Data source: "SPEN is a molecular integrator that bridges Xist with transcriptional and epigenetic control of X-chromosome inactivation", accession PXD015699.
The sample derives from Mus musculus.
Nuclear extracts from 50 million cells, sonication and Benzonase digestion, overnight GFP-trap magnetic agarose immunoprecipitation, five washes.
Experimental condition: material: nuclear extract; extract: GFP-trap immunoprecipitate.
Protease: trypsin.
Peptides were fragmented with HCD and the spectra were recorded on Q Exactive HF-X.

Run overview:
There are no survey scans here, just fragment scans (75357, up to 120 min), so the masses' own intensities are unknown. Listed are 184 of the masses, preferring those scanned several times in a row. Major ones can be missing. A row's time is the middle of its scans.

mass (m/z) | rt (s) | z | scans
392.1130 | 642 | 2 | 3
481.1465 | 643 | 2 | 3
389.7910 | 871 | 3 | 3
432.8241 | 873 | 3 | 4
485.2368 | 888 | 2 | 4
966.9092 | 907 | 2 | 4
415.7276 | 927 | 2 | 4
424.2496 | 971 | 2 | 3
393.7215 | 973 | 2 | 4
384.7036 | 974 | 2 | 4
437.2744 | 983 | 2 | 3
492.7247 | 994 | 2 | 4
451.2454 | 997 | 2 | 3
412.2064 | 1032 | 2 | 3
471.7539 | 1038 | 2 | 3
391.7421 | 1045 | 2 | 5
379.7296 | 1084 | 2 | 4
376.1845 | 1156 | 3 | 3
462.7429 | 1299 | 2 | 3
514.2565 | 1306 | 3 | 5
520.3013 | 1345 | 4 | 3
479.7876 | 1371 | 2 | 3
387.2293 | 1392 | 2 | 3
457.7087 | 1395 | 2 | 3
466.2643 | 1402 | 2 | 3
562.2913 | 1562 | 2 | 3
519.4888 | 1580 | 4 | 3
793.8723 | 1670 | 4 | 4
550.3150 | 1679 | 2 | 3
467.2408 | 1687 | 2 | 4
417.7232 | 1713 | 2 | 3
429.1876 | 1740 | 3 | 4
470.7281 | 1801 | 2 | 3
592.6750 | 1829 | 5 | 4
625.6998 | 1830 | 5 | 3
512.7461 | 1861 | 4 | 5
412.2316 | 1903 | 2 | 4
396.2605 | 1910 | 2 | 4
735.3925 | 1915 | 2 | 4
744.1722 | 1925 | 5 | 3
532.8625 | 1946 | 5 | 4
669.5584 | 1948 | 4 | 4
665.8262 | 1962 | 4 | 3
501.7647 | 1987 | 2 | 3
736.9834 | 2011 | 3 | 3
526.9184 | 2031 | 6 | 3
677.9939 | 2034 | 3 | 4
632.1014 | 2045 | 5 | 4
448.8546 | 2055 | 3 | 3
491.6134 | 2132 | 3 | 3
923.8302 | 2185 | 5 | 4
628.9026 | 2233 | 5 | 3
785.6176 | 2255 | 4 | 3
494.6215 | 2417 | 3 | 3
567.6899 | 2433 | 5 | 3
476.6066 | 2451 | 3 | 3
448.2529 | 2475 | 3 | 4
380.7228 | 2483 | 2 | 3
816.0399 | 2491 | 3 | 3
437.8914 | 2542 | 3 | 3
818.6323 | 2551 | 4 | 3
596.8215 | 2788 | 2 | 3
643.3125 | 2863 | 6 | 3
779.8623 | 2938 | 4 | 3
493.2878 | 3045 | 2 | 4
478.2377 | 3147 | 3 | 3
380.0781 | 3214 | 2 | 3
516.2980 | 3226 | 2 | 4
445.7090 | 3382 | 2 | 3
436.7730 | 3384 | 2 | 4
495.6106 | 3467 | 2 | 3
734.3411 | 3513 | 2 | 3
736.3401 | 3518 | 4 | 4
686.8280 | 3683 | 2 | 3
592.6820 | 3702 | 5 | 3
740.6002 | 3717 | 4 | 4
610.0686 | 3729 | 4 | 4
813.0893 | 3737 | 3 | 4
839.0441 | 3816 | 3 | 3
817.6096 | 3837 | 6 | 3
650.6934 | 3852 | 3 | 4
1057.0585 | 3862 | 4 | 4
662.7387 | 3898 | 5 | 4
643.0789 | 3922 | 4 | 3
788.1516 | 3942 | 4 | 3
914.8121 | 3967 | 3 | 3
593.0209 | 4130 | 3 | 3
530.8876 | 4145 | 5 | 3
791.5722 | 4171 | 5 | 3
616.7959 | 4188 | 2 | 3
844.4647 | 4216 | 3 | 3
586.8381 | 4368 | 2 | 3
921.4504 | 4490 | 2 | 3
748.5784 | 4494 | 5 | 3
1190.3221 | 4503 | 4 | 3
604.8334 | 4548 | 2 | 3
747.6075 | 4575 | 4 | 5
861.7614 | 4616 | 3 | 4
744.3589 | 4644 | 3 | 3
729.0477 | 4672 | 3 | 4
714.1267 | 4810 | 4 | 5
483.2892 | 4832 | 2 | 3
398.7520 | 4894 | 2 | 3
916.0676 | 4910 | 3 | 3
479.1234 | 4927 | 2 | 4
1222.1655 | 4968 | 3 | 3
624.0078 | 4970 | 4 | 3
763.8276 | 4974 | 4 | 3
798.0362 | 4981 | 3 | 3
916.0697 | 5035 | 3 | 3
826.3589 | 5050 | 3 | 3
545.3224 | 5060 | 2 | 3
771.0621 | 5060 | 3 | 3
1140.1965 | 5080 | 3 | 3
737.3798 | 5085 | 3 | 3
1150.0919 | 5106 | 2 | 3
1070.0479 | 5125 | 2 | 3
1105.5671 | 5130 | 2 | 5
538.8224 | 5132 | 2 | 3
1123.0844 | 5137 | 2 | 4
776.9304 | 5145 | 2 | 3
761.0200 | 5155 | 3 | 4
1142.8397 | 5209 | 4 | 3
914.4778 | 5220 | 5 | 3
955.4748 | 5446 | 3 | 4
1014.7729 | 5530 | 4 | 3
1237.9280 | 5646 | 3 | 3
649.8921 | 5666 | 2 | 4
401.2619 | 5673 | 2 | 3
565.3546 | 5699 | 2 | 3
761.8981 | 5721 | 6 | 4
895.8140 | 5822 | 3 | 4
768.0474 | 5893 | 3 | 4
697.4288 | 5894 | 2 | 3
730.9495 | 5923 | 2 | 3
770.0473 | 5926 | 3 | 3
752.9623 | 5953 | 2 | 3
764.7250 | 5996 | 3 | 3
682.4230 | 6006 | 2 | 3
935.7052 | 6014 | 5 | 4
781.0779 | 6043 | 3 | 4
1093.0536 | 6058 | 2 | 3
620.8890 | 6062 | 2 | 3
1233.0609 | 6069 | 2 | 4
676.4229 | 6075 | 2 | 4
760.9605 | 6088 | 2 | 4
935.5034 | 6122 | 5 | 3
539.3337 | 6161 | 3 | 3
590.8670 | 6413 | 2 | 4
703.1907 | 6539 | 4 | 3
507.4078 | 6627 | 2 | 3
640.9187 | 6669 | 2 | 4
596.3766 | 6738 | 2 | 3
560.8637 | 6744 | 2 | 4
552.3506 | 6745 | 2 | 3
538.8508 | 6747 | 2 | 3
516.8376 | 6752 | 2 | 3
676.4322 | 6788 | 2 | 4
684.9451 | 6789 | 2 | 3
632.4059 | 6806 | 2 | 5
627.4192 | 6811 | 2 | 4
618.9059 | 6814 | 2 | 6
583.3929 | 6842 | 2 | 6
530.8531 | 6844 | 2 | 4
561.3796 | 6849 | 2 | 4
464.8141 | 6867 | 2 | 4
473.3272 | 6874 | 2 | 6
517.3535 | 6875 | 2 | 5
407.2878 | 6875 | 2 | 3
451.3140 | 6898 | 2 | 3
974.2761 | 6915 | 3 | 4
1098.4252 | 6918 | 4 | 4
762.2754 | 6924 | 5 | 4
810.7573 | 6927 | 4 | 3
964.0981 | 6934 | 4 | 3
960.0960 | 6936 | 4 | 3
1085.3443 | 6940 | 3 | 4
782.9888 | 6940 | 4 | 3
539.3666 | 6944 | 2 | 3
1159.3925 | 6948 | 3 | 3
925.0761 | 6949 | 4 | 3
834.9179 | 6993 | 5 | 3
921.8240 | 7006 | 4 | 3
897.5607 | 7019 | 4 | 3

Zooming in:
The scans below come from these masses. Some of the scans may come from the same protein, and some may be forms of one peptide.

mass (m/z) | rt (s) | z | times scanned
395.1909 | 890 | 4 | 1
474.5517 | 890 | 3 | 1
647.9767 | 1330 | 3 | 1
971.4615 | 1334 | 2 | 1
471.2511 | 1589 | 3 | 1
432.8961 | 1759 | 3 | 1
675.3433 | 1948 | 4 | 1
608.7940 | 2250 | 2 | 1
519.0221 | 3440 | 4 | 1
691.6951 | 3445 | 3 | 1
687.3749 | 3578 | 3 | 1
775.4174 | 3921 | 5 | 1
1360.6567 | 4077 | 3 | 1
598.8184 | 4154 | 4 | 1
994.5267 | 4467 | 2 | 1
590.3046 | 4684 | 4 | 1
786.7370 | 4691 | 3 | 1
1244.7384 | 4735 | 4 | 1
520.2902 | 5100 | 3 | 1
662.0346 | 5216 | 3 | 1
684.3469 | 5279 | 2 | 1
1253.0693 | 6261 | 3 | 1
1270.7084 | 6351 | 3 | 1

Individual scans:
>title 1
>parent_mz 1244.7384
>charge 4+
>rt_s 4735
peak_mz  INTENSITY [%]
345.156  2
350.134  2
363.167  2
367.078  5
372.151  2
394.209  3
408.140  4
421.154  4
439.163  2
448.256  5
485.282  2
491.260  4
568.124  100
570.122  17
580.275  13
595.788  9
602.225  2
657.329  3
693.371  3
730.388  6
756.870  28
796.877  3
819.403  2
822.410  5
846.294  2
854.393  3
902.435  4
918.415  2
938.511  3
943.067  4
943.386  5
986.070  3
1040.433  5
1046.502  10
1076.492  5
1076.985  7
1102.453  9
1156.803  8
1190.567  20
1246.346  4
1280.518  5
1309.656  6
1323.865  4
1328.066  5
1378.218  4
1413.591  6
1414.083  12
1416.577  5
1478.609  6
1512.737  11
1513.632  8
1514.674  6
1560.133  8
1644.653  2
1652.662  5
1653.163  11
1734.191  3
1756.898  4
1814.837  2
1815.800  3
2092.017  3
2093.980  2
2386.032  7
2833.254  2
Labelled peaks: 421.154 b4-H2O, 439.163 b4, 580.275 y4, 602.225 b5, 657.329 y10(2+), 693.371 y5, 822.410 y6, 846.294 b7, 918.415 y14(2+), 1076.492 y17(2+), 1076.985 y17(2+) iso1, 1413.591 y23(2+), 1414.083 y23(2+) iso1, 1652.662 y27(2+), 1653.163 y27(2+) iso1, 1734.191 y28(2+)
Best match: GYSMYEDYENEQYGEYEGDEEEDMGKEDYDDFTKELNQYR, probability 90%

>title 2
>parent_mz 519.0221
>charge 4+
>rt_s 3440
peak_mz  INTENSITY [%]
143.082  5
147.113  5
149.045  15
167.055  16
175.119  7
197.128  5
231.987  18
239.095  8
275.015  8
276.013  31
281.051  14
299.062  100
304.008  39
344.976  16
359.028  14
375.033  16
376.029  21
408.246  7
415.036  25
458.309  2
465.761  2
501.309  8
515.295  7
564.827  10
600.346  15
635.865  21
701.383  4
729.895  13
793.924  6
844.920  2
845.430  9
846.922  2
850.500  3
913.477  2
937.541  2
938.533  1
Labelled peaks: 143.082 b2, 175.119 y1, 408.246 y6(2+), 465.761 y7(2+), 515.295 y8(2+), 564.827 y9(2+), 600.346 y10(2+), 635.865 y11(2+), 701.383 y12(2+), 729.895 y13(2+), 793.924 y15(2+), 845.430 y16(2+), 913.477 y7-NH3
Best match: AAQLCGAGMAAVVDKIRENR, probability 99%

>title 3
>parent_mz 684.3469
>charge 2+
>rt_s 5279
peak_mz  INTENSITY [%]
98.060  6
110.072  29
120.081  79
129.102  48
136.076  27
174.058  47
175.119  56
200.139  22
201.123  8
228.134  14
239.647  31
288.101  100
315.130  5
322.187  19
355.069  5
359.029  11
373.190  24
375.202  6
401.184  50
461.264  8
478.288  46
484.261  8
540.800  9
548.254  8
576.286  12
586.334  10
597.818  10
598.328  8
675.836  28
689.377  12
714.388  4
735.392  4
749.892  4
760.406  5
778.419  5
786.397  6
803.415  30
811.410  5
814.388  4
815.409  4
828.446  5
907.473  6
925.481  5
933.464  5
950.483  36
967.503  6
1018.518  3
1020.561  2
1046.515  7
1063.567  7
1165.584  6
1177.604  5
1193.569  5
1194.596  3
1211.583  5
Labelled peaks: 120.081 immonium F, 174.058 b1, 175.119 y1, 200.139 int(NL-CO), 228.134 int(NL), 288.101 b2, 322.187 y2, 373.190 a3, 375.202 int(NLF), 401.184 b3, 461.264 y3-NH3, 478.288 y3, 484.261 y7(2+), 540.800 y8(2+), 548.254 b4, 576.286 y4-NH3, 597.818 y9(2+), 675.836 prec-NH3(2+), 689.377 y5-NH3, 803.415 y6-NH3, 950.483 y7-NH3, 967.503 y7, 1018.518 a8, 1046.515 b8, 1063.567 y8-NH3, 1165.584 a9, 1177.604 y9-NH3, 1193.569 b9
Best match: (+42.01)-MNLFNLDRFR, probability 99%

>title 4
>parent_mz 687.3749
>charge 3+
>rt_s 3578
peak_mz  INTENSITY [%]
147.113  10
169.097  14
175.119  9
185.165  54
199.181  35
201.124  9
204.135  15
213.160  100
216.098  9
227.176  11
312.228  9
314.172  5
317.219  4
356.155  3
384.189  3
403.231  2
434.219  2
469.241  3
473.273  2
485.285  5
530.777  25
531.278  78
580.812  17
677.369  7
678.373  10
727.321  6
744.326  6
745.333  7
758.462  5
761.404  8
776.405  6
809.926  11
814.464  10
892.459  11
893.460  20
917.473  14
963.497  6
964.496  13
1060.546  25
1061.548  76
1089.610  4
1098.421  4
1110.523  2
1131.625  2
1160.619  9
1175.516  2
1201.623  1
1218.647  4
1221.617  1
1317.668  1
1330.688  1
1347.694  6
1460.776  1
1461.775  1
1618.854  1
Labelled peaks: 147.113 y1, 199.181 a2, 227.176 b2, 403.231 y3, 809.926 y14(2+), 917.473 y16(2+), 1089.610 y9, 1201.623 y10-NH3, 1218.647 y10, 1347.694 y11, 1460.776 y12, 1461.775 y12 iso1, 1618.854 y14
Best match: LISQGTIEESMLKINQQK, probability 99%
Further peaks fit a co-eluting peptide: LVVPASQCGSLIGK, charge 2, m/z 686.39; its peaks: 204.135 y2, 213.160 b2, 312.228 b3, 317.219 y3, 677.369 y7, 892.459 y9, 963.497 y10, 1060.546 y11

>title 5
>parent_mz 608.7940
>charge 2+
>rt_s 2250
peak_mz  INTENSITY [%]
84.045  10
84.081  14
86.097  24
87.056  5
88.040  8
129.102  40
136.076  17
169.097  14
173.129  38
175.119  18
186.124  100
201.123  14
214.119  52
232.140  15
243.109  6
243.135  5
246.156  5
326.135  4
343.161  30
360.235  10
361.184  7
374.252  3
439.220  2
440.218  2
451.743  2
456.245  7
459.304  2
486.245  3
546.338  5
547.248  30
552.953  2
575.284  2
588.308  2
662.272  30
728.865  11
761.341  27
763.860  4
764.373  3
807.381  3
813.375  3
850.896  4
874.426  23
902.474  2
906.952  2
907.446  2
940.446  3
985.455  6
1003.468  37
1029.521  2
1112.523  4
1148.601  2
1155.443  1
Labelled peaks: 84.045 immonium E-H2O, 86.097 immonium L/I, 87.056 a1, 88.040 immonium D, 175.119 y1, 186.124 a2, 214.119 b2, 232.140 y2, 243.135 int(EL), 326.135 b3-NH3, 343.161 b3, 361.184 y3, 439.220 b4-NH3, 456.245 b4, 547.248 y5, 662.272 y6, 761.341 y7, 874.426 y8, 985.455 b9, 1003.468 y9
Best match: NVELVDGEEGR, probability 99%

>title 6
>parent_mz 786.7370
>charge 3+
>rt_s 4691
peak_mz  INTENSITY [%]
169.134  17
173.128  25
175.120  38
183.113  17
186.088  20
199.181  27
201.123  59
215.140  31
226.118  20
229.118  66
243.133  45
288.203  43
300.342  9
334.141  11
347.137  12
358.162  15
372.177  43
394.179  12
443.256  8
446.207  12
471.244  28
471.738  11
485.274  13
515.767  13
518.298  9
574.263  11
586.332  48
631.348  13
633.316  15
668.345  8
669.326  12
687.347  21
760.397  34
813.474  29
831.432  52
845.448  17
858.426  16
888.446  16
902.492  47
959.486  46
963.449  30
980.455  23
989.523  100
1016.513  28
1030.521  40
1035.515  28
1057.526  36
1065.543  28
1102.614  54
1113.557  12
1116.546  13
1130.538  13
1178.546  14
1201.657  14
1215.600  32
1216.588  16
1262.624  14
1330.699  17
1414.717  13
Labelled peaks: 201.123 a2, 229.118 b2, 471.244 y8-H2O(2+), 471.738 y8-NH3(2+), 485.274 y4-NH3, 515.767 y9(2+), 574.263 b5, 631.348 y5, 760.397 y6, 831.432 y7, 959.486 y8, 1030.521 y9, 1065.543 y19(2+), 1215.600 b11, 1414.717 y13
Best match: VEVDMEKIAAEIAQAEEQARK, probability 90%

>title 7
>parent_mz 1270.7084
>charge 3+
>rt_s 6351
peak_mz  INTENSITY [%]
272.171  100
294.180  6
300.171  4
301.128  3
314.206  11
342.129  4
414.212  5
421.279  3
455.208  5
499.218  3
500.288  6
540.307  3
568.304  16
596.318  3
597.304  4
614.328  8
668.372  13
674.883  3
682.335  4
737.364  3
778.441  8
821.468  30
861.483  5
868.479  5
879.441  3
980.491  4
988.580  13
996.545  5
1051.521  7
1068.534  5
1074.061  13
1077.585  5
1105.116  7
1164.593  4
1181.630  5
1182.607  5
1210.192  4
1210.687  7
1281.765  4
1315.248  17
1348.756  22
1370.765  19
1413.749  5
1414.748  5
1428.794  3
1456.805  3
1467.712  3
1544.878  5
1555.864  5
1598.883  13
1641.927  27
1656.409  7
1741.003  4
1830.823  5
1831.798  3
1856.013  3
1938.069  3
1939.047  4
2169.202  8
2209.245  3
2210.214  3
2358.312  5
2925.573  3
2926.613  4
Labelled peaks: 272.171 y2, 294.180 int(VPP), 300.171 int(LW), 301.128 int(WN), 314.206 b3, 342.129 int(PED), 414.212 int(LWN), 421.279 int(IPLP), 500.288 b4, 568.304 int(PKQDV), 596.318 b5-H2O, 597.304 b5-NH3, 614.328 b5, 668.372 y6, 674.883 y13(2+), 821.468 y16(2+), 868.479 y8, 996.545 y9, 1051.521 b9-NH3, 1068.534 b9, 1105.116 y21(2+), 1164.593 b10-NH3, 1181.630 b10, 1210.192 y23(2+), 1210.687 y23(2+) iso1, 1315.248 y25(2+), 1348.756 y13, 1544.878 y15, 1598.883 y30(2+), 1641.927 y16, 1741.003 y17, 1856.013 y18, 1938.069 b17-NH3, 2169.202 b19, 2209.245 y21, 2925.573 b27-NH3
Best match: TVLWNPEDLIPLPIPKQDVPPVPAALQSLPALDPR, probability 90%

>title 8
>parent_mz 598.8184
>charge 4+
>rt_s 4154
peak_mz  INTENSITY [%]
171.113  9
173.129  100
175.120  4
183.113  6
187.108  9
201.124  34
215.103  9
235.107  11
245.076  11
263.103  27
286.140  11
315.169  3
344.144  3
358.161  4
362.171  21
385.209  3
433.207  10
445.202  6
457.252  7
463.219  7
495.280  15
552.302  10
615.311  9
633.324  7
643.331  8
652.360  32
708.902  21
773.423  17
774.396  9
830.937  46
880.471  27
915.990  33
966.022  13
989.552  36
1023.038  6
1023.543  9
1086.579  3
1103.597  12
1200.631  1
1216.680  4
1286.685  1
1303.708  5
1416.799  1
Labelled peaks: 171.113 int(VA), 173.129 a2, 183.113 b2-H2O, 187.108 int(DV-CO), 201.124 b2, 215.103 int(DV), 235.107 int(FD-CO), 245.076 int(DE), 263.103 int(FD), 286.140 int(DVA), 315.169 int(SLN), 344.144 int(VDE), 358.161 int(DEL), 362.171 int(VFD), 385.209 int(DVAV), 433.207 int(FDVA), 463.219 b4, 495.280 y8(2+), 552.302 y9(2+), 615.311 b6-H2O, 633.324 b6, 652.360 y11(2+), 708.902 y12(2+), 773.423 y13(2+), 830.937 y14(2+), 880.471 y15(2+), 915.990 y16(2+), 989.552 y8, 1023.038 y18(2+), 1023.543 y18(2+) iso1, 1086.579 y9-NH3, 1103.597 y9, 1216.680 y10, 1286.685 y11-NH3, 1303.708 y11, 1416.799 y12
Best match: TVFDVAVDELSLNPGKQRFEK, probability 99%

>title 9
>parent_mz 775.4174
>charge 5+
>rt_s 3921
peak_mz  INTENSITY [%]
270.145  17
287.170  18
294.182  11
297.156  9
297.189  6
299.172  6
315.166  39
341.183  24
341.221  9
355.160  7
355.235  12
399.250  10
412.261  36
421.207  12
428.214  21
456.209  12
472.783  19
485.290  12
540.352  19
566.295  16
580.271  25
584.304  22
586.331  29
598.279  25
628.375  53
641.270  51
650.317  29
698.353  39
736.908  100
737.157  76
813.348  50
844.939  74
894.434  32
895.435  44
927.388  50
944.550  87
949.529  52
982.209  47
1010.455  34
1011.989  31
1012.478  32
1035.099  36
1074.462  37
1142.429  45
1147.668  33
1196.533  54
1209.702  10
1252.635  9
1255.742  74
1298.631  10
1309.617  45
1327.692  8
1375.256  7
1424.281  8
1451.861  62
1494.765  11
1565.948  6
Labelled peaks: 270.145 int(APT), 287.170 a4, 294.182 int(PVP), 297.156 b4-H2O, 315.166 b4, 341.183 int(TAAP), 355.160 int(PEGA), 399.250 y8(2+), 412.261 y4, 421.207 int(PPPE), 428.214 int(PTAAS), 456.209 int(PEGAT), 472.783 y9(2+), 540.352 y5, 566.295 b7-H2O, 584.304 b7, 628.375 y12(2+), 944.550 y9, 949.529 y28(3+), 1035.099 y20(2+), 1147.668 y22(2+), 1255.742 y12, 1375.256 y27(2+), 1451.861 y14
Best match: ATAAPTAASSTPPPEGATPQPGVHNLPVPTLFGTVKPAPK, probability 90%

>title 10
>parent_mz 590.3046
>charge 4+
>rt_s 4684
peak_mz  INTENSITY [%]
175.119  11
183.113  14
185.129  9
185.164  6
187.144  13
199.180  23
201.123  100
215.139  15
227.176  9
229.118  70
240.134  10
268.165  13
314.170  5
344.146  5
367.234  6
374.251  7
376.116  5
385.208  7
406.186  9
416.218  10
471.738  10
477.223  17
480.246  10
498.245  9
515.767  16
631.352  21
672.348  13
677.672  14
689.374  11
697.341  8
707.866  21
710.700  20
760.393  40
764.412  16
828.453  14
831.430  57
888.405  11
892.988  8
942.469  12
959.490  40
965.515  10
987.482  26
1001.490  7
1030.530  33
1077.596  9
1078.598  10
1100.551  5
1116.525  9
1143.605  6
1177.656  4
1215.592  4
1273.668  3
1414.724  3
Same neutral mass as scan 6, at another charge and at about the same time. Recurring here: scan 6's b11, y5, y6, y7, y8, y9, y9(2+) and y13.
Labelled peaks: 185.129 int(IA), 201.123 a2, 229.118 b2, 314.170 int(AEI), 344.146 int(EVD), 374.251 y3, 376.116 int(DME), 385.208 int(IAAE), 416.218 y7(2+), 471.738 y8-NH3(2+), 480.246 y8(2+), 515.767 y9(2+), 631.352 y5, 672.348 y12(2+), 677.672 y18(3+), 707.866 y13(2+), 710.700 y19(3+), 760.393 y6, 764.412 y14(2+), 828.453 y15(2+), 831.430 y7, 942.469 y8-NH3, 959.490 y8, 1030.530 y9, 1143.605 y10, 1215.592 b11, 1414.724 y13
Best match: VEVDMEKIAAEIAQAEEQARK, probability 99%

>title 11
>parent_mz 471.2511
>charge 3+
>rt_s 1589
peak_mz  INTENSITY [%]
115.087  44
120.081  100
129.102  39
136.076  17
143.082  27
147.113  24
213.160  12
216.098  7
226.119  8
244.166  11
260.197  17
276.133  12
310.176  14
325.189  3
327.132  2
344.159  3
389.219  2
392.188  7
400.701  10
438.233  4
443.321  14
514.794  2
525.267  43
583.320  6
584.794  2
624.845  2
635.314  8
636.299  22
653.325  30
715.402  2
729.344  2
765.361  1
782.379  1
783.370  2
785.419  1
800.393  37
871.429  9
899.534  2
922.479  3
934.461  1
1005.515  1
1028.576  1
Labelled peaks: 129.102 y1-H2O, 147.113 y1, 244.166 y2, 389.219 y10(3+), 514.794 y9(2+), 583.320 y10(2+), 584.794 b10(2+), 899.534 y8, 1028.576 y9
Best match: VM(+15.99)HETVRDLAPK, probability 90%

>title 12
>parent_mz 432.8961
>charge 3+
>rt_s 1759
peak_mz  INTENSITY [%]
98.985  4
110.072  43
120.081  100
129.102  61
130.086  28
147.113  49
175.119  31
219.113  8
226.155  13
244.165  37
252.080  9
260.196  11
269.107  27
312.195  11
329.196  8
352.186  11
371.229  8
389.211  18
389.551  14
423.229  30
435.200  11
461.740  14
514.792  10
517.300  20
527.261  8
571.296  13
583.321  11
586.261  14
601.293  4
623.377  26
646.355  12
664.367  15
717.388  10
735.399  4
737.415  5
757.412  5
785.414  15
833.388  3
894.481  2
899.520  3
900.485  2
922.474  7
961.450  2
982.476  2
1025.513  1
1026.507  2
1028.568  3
Relative to scan 11, the neutral mass is about 115.07 Da lighter. Recurring here: scan 11's y1, y2, y9, y9(2+) and y10(2+). Shifted by that mass, divided by the ion's charge: that scan's b10(2+) to 527.261 (b9(2+) here).
Labelled peaks: 110.072 immonium H, 129.102 y1-H2O, 130.086 y1-NH3, 147.113 y1, 226.155 y2-H2O, 244.165 y2, 269.107 b2, 435.200 b7(2+), 514.792 y9(2+), 527.261 b9(2+), 583.321 y10(2+), 982.476 b8, 1028.568 y9
Best match: MHETVRDLAPK, probability 99%

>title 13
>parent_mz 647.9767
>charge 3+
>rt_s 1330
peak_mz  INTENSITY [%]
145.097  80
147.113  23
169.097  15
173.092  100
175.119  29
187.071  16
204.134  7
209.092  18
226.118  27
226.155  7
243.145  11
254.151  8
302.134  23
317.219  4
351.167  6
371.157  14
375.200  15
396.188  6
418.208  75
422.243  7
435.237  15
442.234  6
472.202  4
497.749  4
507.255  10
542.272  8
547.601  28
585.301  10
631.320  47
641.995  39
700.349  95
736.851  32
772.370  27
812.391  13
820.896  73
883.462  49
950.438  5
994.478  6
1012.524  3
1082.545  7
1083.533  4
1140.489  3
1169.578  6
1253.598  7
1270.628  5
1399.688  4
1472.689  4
Labelled peaks: 145.097 a2, 147.113 y1, 169.097 int(PA), 173.092 b2, 187.071 int(EG), 204.134 y2, 226.118 int(QP), 226.155 int(PK), 302.134 b3, 371.157 int(PASD), 375.200 y4, 442.234 y9(2+), 472.202 int(PASDT), 497.749 y10-NH3(2+), 547.601 y17(3+), 585.301 y12(2+), 736.851 y15(2+), 772.370 y16(2+), 820.896 y17(2+), 883.462 y9, 1270.628 y13, 1472.689 y15
Best match: TAEPASDTSAQPKGPEGNGK, probability 99%

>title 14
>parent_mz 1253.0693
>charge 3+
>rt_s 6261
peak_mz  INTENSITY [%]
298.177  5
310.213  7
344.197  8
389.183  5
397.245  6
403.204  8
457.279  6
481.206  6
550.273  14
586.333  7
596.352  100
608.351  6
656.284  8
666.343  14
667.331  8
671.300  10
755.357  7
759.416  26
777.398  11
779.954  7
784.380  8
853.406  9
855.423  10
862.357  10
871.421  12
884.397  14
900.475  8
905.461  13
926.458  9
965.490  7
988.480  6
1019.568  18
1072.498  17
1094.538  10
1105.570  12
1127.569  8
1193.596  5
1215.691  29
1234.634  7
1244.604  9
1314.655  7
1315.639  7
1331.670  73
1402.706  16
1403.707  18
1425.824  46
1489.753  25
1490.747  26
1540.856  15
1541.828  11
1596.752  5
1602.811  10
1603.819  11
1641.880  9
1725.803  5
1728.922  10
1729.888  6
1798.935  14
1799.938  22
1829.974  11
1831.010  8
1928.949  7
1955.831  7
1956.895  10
Labelled peaks: -
Best match: none found

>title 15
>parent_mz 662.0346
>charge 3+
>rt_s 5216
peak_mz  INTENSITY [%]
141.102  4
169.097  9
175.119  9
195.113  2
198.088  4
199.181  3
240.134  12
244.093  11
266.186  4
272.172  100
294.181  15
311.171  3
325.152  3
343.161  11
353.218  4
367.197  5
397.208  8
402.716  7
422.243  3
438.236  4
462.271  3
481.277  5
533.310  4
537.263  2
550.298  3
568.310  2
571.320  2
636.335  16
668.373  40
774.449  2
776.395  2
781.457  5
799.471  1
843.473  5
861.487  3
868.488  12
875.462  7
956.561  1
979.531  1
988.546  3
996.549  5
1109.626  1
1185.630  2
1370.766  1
Relative to scan 7, the neutral mass is about 1826.02 Da lighter. Shared peaks include scan 7's y2, y6, y8 and y9.
Labelled peaks: 141.102 int(PA-CO), 169.097 int(PA), 175.119 y1, 195.113 int(PP), 240.134 int(PAA), 244.093 b2, 272.172 y2, 294.181 int(VPP), 325.152 b3-H2O, 343.161 b3, 353.218 int(PAAL), 397.208 int(PALD), 462.271 int(PPVPA), 481.277 int(PAALQ), 533.310 int(PPVPAA), 537.263 b5, 568.310 int(PAALQS), 571.320 y5, 636.335 b6, 668.373 y6, 781.457 y7, 868.488 y8, 875.462 b9, 988.546 b10, 996.549 y9, 1109.626 y10, 1185.630 b12-H2O
Best match: QDVPPVPAALQSLPALDPR, probability 99%

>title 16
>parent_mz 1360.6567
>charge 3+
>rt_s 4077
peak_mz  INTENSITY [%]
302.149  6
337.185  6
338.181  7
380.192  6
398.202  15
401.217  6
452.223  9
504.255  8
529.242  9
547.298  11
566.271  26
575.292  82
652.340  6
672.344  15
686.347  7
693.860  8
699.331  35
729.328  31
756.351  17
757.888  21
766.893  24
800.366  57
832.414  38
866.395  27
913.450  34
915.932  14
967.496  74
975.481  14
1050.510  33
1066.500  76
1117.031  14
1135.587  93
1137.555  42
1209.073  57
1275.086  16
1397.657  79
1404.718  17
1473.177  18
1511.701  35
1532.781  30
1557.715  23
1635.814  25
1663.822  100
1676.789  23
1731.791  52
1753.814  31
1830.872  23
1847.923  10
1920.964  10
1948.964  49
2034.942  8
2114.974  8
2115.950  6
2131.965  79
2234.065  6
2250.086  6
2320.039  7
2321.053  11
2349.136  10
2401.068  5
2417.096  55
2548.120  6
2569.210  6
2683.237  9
Labelled peaks: 302.149 int(PGF), 337.185 int(PAPA), 338.181 y2, 398.202 int(PATQ), 401.217 int(PGFV), 452.223 y3, 504.255 b4, 529.242 int(PATQM), 547.298 a5, 566.271 y4, 575.292 b5, 652.340 b13(2+), 672.344 b6, 693.860 b14-H2O(2+), 699.331 y11(2+), 729.328 y5, 756.351 y12(2+), 757.888 b15-H2O(2+), 766.893 b15(2+), 800.366 y6, 832.414 b16(2+), 866.395 y14(2+), 913.450 y7, 915.932 y15(2+), 967.496 b9, 1050.510 y8, 1066.500 y18(2+), 1117.031 y19(2+), 1135.587 b11, 1209.073 y21(2+), 1397.657 y11, 1404.718 b14, 1473.177 y26(2+), 1511.701 y12, 1532.781 b15, 1663.822 b16, 1731.791 y14, 1847.923 b18, 1920.964 a19, 1948.964 b19, 2034.942 y17, 2114.974 y18-NH3, 2250.086 b22
Best match: RPSYAPPPTPAPATQMPSTPGFVGYNPYSHLAYNNYR, probability 99%

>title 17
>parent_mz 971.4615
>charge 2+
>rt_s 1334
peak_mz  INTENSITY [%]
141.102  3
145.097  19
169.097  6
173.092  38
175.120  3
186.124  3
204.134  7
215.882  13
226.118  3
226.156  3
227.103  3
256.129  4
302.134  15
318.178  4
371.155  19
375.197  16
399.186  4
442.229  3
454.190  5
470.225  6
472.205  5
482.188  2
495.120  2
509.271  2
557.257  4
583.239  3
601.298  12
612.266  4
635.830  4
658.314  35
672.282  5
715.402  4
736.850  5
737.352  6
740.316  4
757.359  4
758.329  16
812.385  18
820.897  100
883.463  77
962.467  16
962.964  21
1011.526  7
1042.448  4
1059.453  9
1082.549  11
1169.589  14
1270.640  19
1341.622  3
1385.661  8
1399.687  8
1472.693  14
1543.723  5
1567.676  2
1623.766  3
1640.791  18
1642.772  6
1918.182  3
The same neutral mass as scan 13, at another charge and at about the same time. The peaks in common include scan 13's b3, y2, y4, y9, y13, y15, y15(2+) and y17(2+).
Labelled peaks: 141.102 int(PA-CO), 145.097 a2, 169.097 int(PA), 173.092 b2, 186.124 y2-H2O, 204.134 y2, 226.118 int(QP), 226.156 int(PK), 227.103 int(EP), 256.129 int(PAS), 302.134 b3, 318.178 y3, 371.155 int(PASD), 375.197 y4, 399.186 b4, 442.229 a5, 470.225 b5, 472.205 int(PASDT), 509.271 int(PKGPE), 557.257 b6, 601.298 y6, 635.830 y13(2+), 658.314 y7, 672.282 b7, 736.850 y15(2+), 737.352 y15(2+) iso1, 812.385 y17-NH3(2+), 820.897 y17(2+), 883.463 y9, 962.467 prec-H2O(2+), 962.964 prec-H2O(2+) iso1, 1011.526 y10, 1059.453 b11, 1082.549 y11, 1169.589 y12, 1270.640 y13, 1341.622 b14, 1385.661 y14, 1472.693 y15, 1543.723 y16, 1623.766 y17-NH3, 1640.791 y17
Best match: TAEPASDTSAQPKGPEGNGK, probability 99%

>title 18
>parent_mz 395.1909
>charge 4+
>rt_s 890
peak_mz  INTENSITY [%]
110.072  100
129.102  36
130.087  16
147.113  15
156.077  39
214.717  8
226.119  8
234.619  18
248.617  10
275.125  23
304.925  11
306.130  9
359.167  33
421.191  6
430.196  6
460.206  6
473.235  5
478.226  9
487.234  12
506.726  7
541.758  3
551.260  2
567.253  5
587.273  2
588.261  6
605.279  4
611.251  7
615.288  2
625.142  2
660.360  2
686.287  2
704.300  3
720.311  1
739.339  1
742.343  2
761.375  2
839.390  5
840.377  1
Labelled peaks: 110.072 immonium H, 129.102 y1-H2O, 130.087 y1-NH3, 147.113 y1, 248.617 b4(2+), 306.130 b5(2+), 359.167 b3, 460.206 y4-NH3, 478.226 b8-H2O(2+), 487.234 b8(2+), 541.758 y9(2+), 551.260 b9(2+), 587.273 y5-H2O, 588.261 y5-NH3, 605.279 y5, 611.251 b5, 615.288 b10(2+), 739.339 b6, 742.343 y6, 839.390 y7
Best match: RSDHDKPHQQSDK, probability 99%

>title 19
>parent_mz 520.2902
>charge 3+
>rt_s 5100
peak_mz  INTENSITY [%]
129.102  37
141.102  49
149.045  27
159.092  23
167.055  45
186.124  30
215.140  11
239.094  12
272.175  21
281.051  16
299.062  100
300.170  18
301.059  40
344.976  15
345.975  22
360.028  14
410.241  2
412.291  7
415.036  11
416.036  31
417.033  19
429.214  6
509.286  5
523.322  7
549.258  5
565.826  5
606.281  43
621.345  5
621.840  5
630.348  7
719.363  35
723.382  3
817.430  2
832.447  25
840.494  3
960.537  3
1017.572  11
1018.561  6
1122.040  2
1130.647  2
Labelled peaks: 159.092 immonium W, 272.175 a2, 300.170 b2, 412.291 int(IGKI), 429.214 b3, 509.286 y9(2+), 549.258 y4, 565.826 y10(2+), 606.281 y5, 621.345 y11-H2O(2+), 621.840 y11-NH3(2+), 630.348 y11(2+), 719.363 y6, 723.382 y12(2+), 832.447 y7, 840.494 b7, 960.537 y8, 1017.572 y9, 1130.647 y10
Best match: LWEIGKIIGGMWR, probability 99%

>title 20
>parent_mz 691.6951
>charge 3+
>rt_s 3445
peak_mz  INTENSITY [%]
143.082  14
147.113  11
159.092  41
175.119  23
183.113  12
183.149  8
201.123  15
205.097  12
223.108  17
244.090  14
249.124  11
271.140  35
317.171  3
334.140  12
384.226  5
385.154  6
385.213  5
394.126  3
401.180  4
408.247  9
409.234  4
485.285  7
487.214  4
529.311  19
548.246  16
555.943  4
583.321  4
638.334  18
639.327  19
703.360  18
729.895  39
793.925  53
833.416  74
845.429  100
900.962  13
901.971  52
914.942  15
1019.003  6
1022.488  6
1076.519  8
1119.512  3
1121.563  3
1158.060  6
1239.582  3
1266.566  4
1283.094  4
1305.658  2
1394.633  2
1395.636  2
Same neutral mass as scan 2, in a different charge state and at about the same time. The peaks in common include scan 2's b2, y1, y6(2+), y13(2+), y15(2+) and y16(2+).
Labelled peaks: 143.082 b2, 175.119 y1, 271.140 b3, 384.226 b4, 401.180 y3-NH3, 408.247 y6(2+), 729.895 y13(2+), 793.925 y15(2+), 845.429 y16(2+), 901.971 y17(2+)
Best match: AAQLCGAGMAAVVDKIRENR, probability 90%

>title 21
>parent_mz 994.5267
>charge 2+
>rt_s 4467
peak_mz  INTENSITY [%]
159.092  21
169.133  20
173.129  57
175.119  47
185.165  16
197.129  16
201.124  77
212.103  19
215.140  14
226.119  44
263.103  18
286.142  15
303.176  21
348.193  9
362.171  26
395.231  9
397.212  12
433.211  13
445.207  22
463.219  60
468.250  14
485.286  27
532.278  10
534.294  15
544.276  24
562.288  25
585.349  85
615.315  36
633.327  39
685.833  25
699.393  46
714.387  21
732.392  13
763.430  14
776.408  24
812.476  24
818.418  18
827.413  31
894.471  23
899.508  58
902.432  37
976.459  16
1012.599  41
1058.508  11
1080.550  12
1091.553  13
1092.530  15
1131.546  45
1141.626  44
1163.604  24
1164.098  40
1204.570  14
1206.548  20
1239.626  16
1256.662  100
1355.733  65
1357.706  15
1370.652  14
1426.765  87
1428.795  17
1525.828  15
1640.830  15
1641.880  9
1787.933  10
Relative to scan 8, the neutral mass is about 404.21 Da lighter. Shared peaks include scan 8's b2, b4 and b6. Moved by the same mass: that scan's y8 to 585.349 (y5 here), y9 to 699.393 (y6 here), y10 to 812.476 (y7 here), y11 to 899.508 (y8 here), y12 to 1012.599 (y9 here).
Labelled peaks: 173.129 a2, 175.119 y1, 201.124 b2, 212.103 int(NP), 263.103 int(FD), 286.142 int(DVA), 303.176 y2, 348.193 b3, 362.171 int(VFD), 433.211 int(FDVA), 445.207 b4-H2O, 463.219 b4, 534.294 a5, 544.276 b5-H2O, 562.288 b5, 585.349 y5, 615.315 b6-H2O, 633.327 b6, 699.393 y6, 714.387 b7-H2O, 732.392 b7, 763.430 y14(2+), 812.476 y7, 894.471 y16(2+), 899.508 y8, 976.459 b9, 1012.599 y9, 1141.626 y10, 1239.626 y11-NH3, 1256.662 y11, 1355.733 y12, 1426.765 y13, 1525.828 y14, 1787.933 y16
Best match: TVFDVAVDELSLNPGKQR, probability 99%

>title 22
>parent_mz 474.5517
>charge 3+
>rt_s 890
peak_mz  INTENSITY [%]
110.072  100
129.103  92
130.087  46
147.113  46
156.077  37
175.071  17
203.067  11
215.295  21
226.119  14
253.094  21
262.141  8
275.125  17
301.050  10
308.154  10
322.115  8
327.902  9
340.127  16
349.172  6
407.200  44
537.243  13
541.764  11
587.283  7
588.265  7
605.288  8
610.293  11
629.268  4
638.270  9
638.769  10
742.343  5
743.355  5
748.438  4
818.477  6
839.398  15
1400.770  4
Relative to scan 18, the neutral mass is about 156.10 Da lighter. The peaks in common include that scan's y1, y5, y6, y7 and y9(2+). Shifted by that mass, divided by the ion's charge: that scan's b3 to 203.067 (b2 here), b10(2+) to 537.243 (b9(2+) here).
Labelled peaks: 110.072 immonium H, 129.103 y1-H2O, 130.087 y1-NH3, 147.113 y1, 175.071 a2, 203.067 b2, 253.094 int(DH), 262.141 y2, 322.115 b3-H2O, 340.127 b3, 349.172 y3, 407.200 y10(3+), 537.243 b9(2+), 541.764 y9(2+), 587.283 y5-H2O, 588.265 y5-NH3, 605.288 y5, 610.293 y10(2+), 629.268 b11-H2O(2+), 638.270 b11(2+), 638.769 b11(2+) iso1, 742.343 y6, 839.398 y7
Best match: SDHDKPHQQSDK, probability 99%

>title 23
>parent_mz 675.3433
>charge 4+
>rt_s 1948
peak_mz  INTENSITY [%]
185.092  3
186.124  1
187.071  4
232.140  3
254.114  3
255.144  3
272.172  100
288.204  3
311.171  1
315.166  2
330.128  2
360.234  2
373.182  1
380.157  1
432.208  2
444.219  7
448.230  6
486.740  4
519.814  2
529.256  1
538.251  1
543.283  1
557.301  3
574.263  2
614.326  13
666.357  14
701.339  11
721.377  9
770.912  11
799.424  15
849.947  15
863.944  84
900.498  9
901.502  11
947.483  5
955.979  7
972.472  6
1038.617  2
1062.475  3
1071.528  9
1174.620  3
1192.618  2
Labelled peaks: 185.092 int(PS), 186.124 b3(2+), 187.071 int(GE), 255.144 y2-NH3, 272.172 y2, 315.166 int(ASVG), 444.219 y4, 486.740 y10(2+), 557.301 y5, 614.326 y6, 721.377 b13(2+), 770.912 b14(2+), 799.424 b15(2+), 863.944 b16(2+), 955.979 b18(2+), 972.472 y10, 1071.528 b21(2+)
Best match: TLRQQTSSRPQASVGEPSSSGLGDPR, probability 90%

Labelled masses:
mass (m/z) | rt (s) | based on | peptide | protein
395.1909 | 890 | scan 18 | RSDHDKPHQQSDK | Zc3h4
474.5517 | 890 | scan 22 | SDHDKPHQQSDK | Zc3h4
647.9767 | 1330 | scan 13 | TAEPASDTSAQPKGPEGNGK | Zc3h4
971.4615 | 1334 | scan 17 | TAEPASDTSAQPKGPEGNGK | Zc3h4
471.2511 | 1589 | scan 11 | VM(+15.99)HETVRDLAPK | Hk2
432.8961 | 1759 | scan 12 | MHETVRDLAPK | Hk2
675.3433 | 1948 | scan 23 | TLRQQTSSRPQASVGEPSSSGLGDPR | Zc3h4
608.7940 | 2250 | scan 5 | NVELVDGEEGR | Hk2
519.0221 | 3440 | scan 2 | AAQLCGAGMAAVVDKIRENR | Hk2
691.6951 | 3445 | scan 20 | AAQLCGAGMAAVVDKIRENR | Hk2
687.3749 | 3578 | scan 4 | LISQGTIEESMLKINQQK | Smarcad1
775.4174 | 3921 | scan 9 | ATAAPTAASSTPPPEGATPQPGVHNLPVPTLFGTVKPAPK | Zc3h4
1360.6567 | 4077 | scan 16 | RPSYAPPPTPAPATQMPSTPGFVGYNPYSHLAYNNYR | Smarce1
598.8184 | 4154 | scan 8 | TVFDVAVDELSLNPGKQRFEK | Hk2
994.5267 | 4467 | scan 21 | TVFDVAVDELSLNPGKQR | Hk2
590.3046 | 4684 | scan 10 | VEVDMEKIAAEIAQAEEQARK | Smarce1
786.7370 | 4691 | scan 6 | VEVDMEKIAAEIAQAEEQARK | Smarce1
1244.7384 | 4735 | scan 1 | GYSMYEDYENEQYGEYEGDEEEDMGKEDYDDFTKELNQYR | Zc3h4
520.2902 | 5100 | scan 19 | LWEIGKIIGGMWR | Smarce1
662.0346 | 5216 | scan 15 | QDVPPVPAALQSLPALDPR | Zc3h4
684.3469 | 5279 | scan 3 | (+42.01)-MNLFNLDRFR | Smarcad1
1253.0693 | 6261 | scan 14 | unassigned | -
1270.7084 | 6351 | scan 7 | TVLWNPEDLIPLPIPKQDVPPVPAALQSLPALDPR | Zc3h4

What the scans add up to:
- Scans 1, 7, 9, 13, 15, 17, 18, 22 and 23: 8 peptides of Zinc finger CCCH domain-containing protein 4 (Zc3h4, Q6ZPZ3). These scans cover residues 189-228, 377-389, 832-857, 983-1017, 1161-1180 and 1226-1265 of its 1304 residues.
- Scans 2, 5, 8, 11, 12, 20 and 21: 6 peptides of Hexokinase-2 (Hk2, O08528). These scans cover residues 692-702, 723-743, 830-849 and 874-885 of its 917 residues.
- Scans 3 and 4: 2 peptides of SWI/SNF-related matrix-associated actin-dependent regulator of chromatin subfamily A containing DEAD/H box 1 (Smarcad1, Q04692). These scans cover residues 1-10 and 972-989 of its 1021 residues.
- Scans 6, 10, 16 and 19: 3 peptides of SWI/SNF-related matrix-associated actin-dependent regulator of chromatin subfamily E member 1 (Smarce1, O54941). These scans cover residues 4-40, 93-105 and 278-298 of its 411 residues.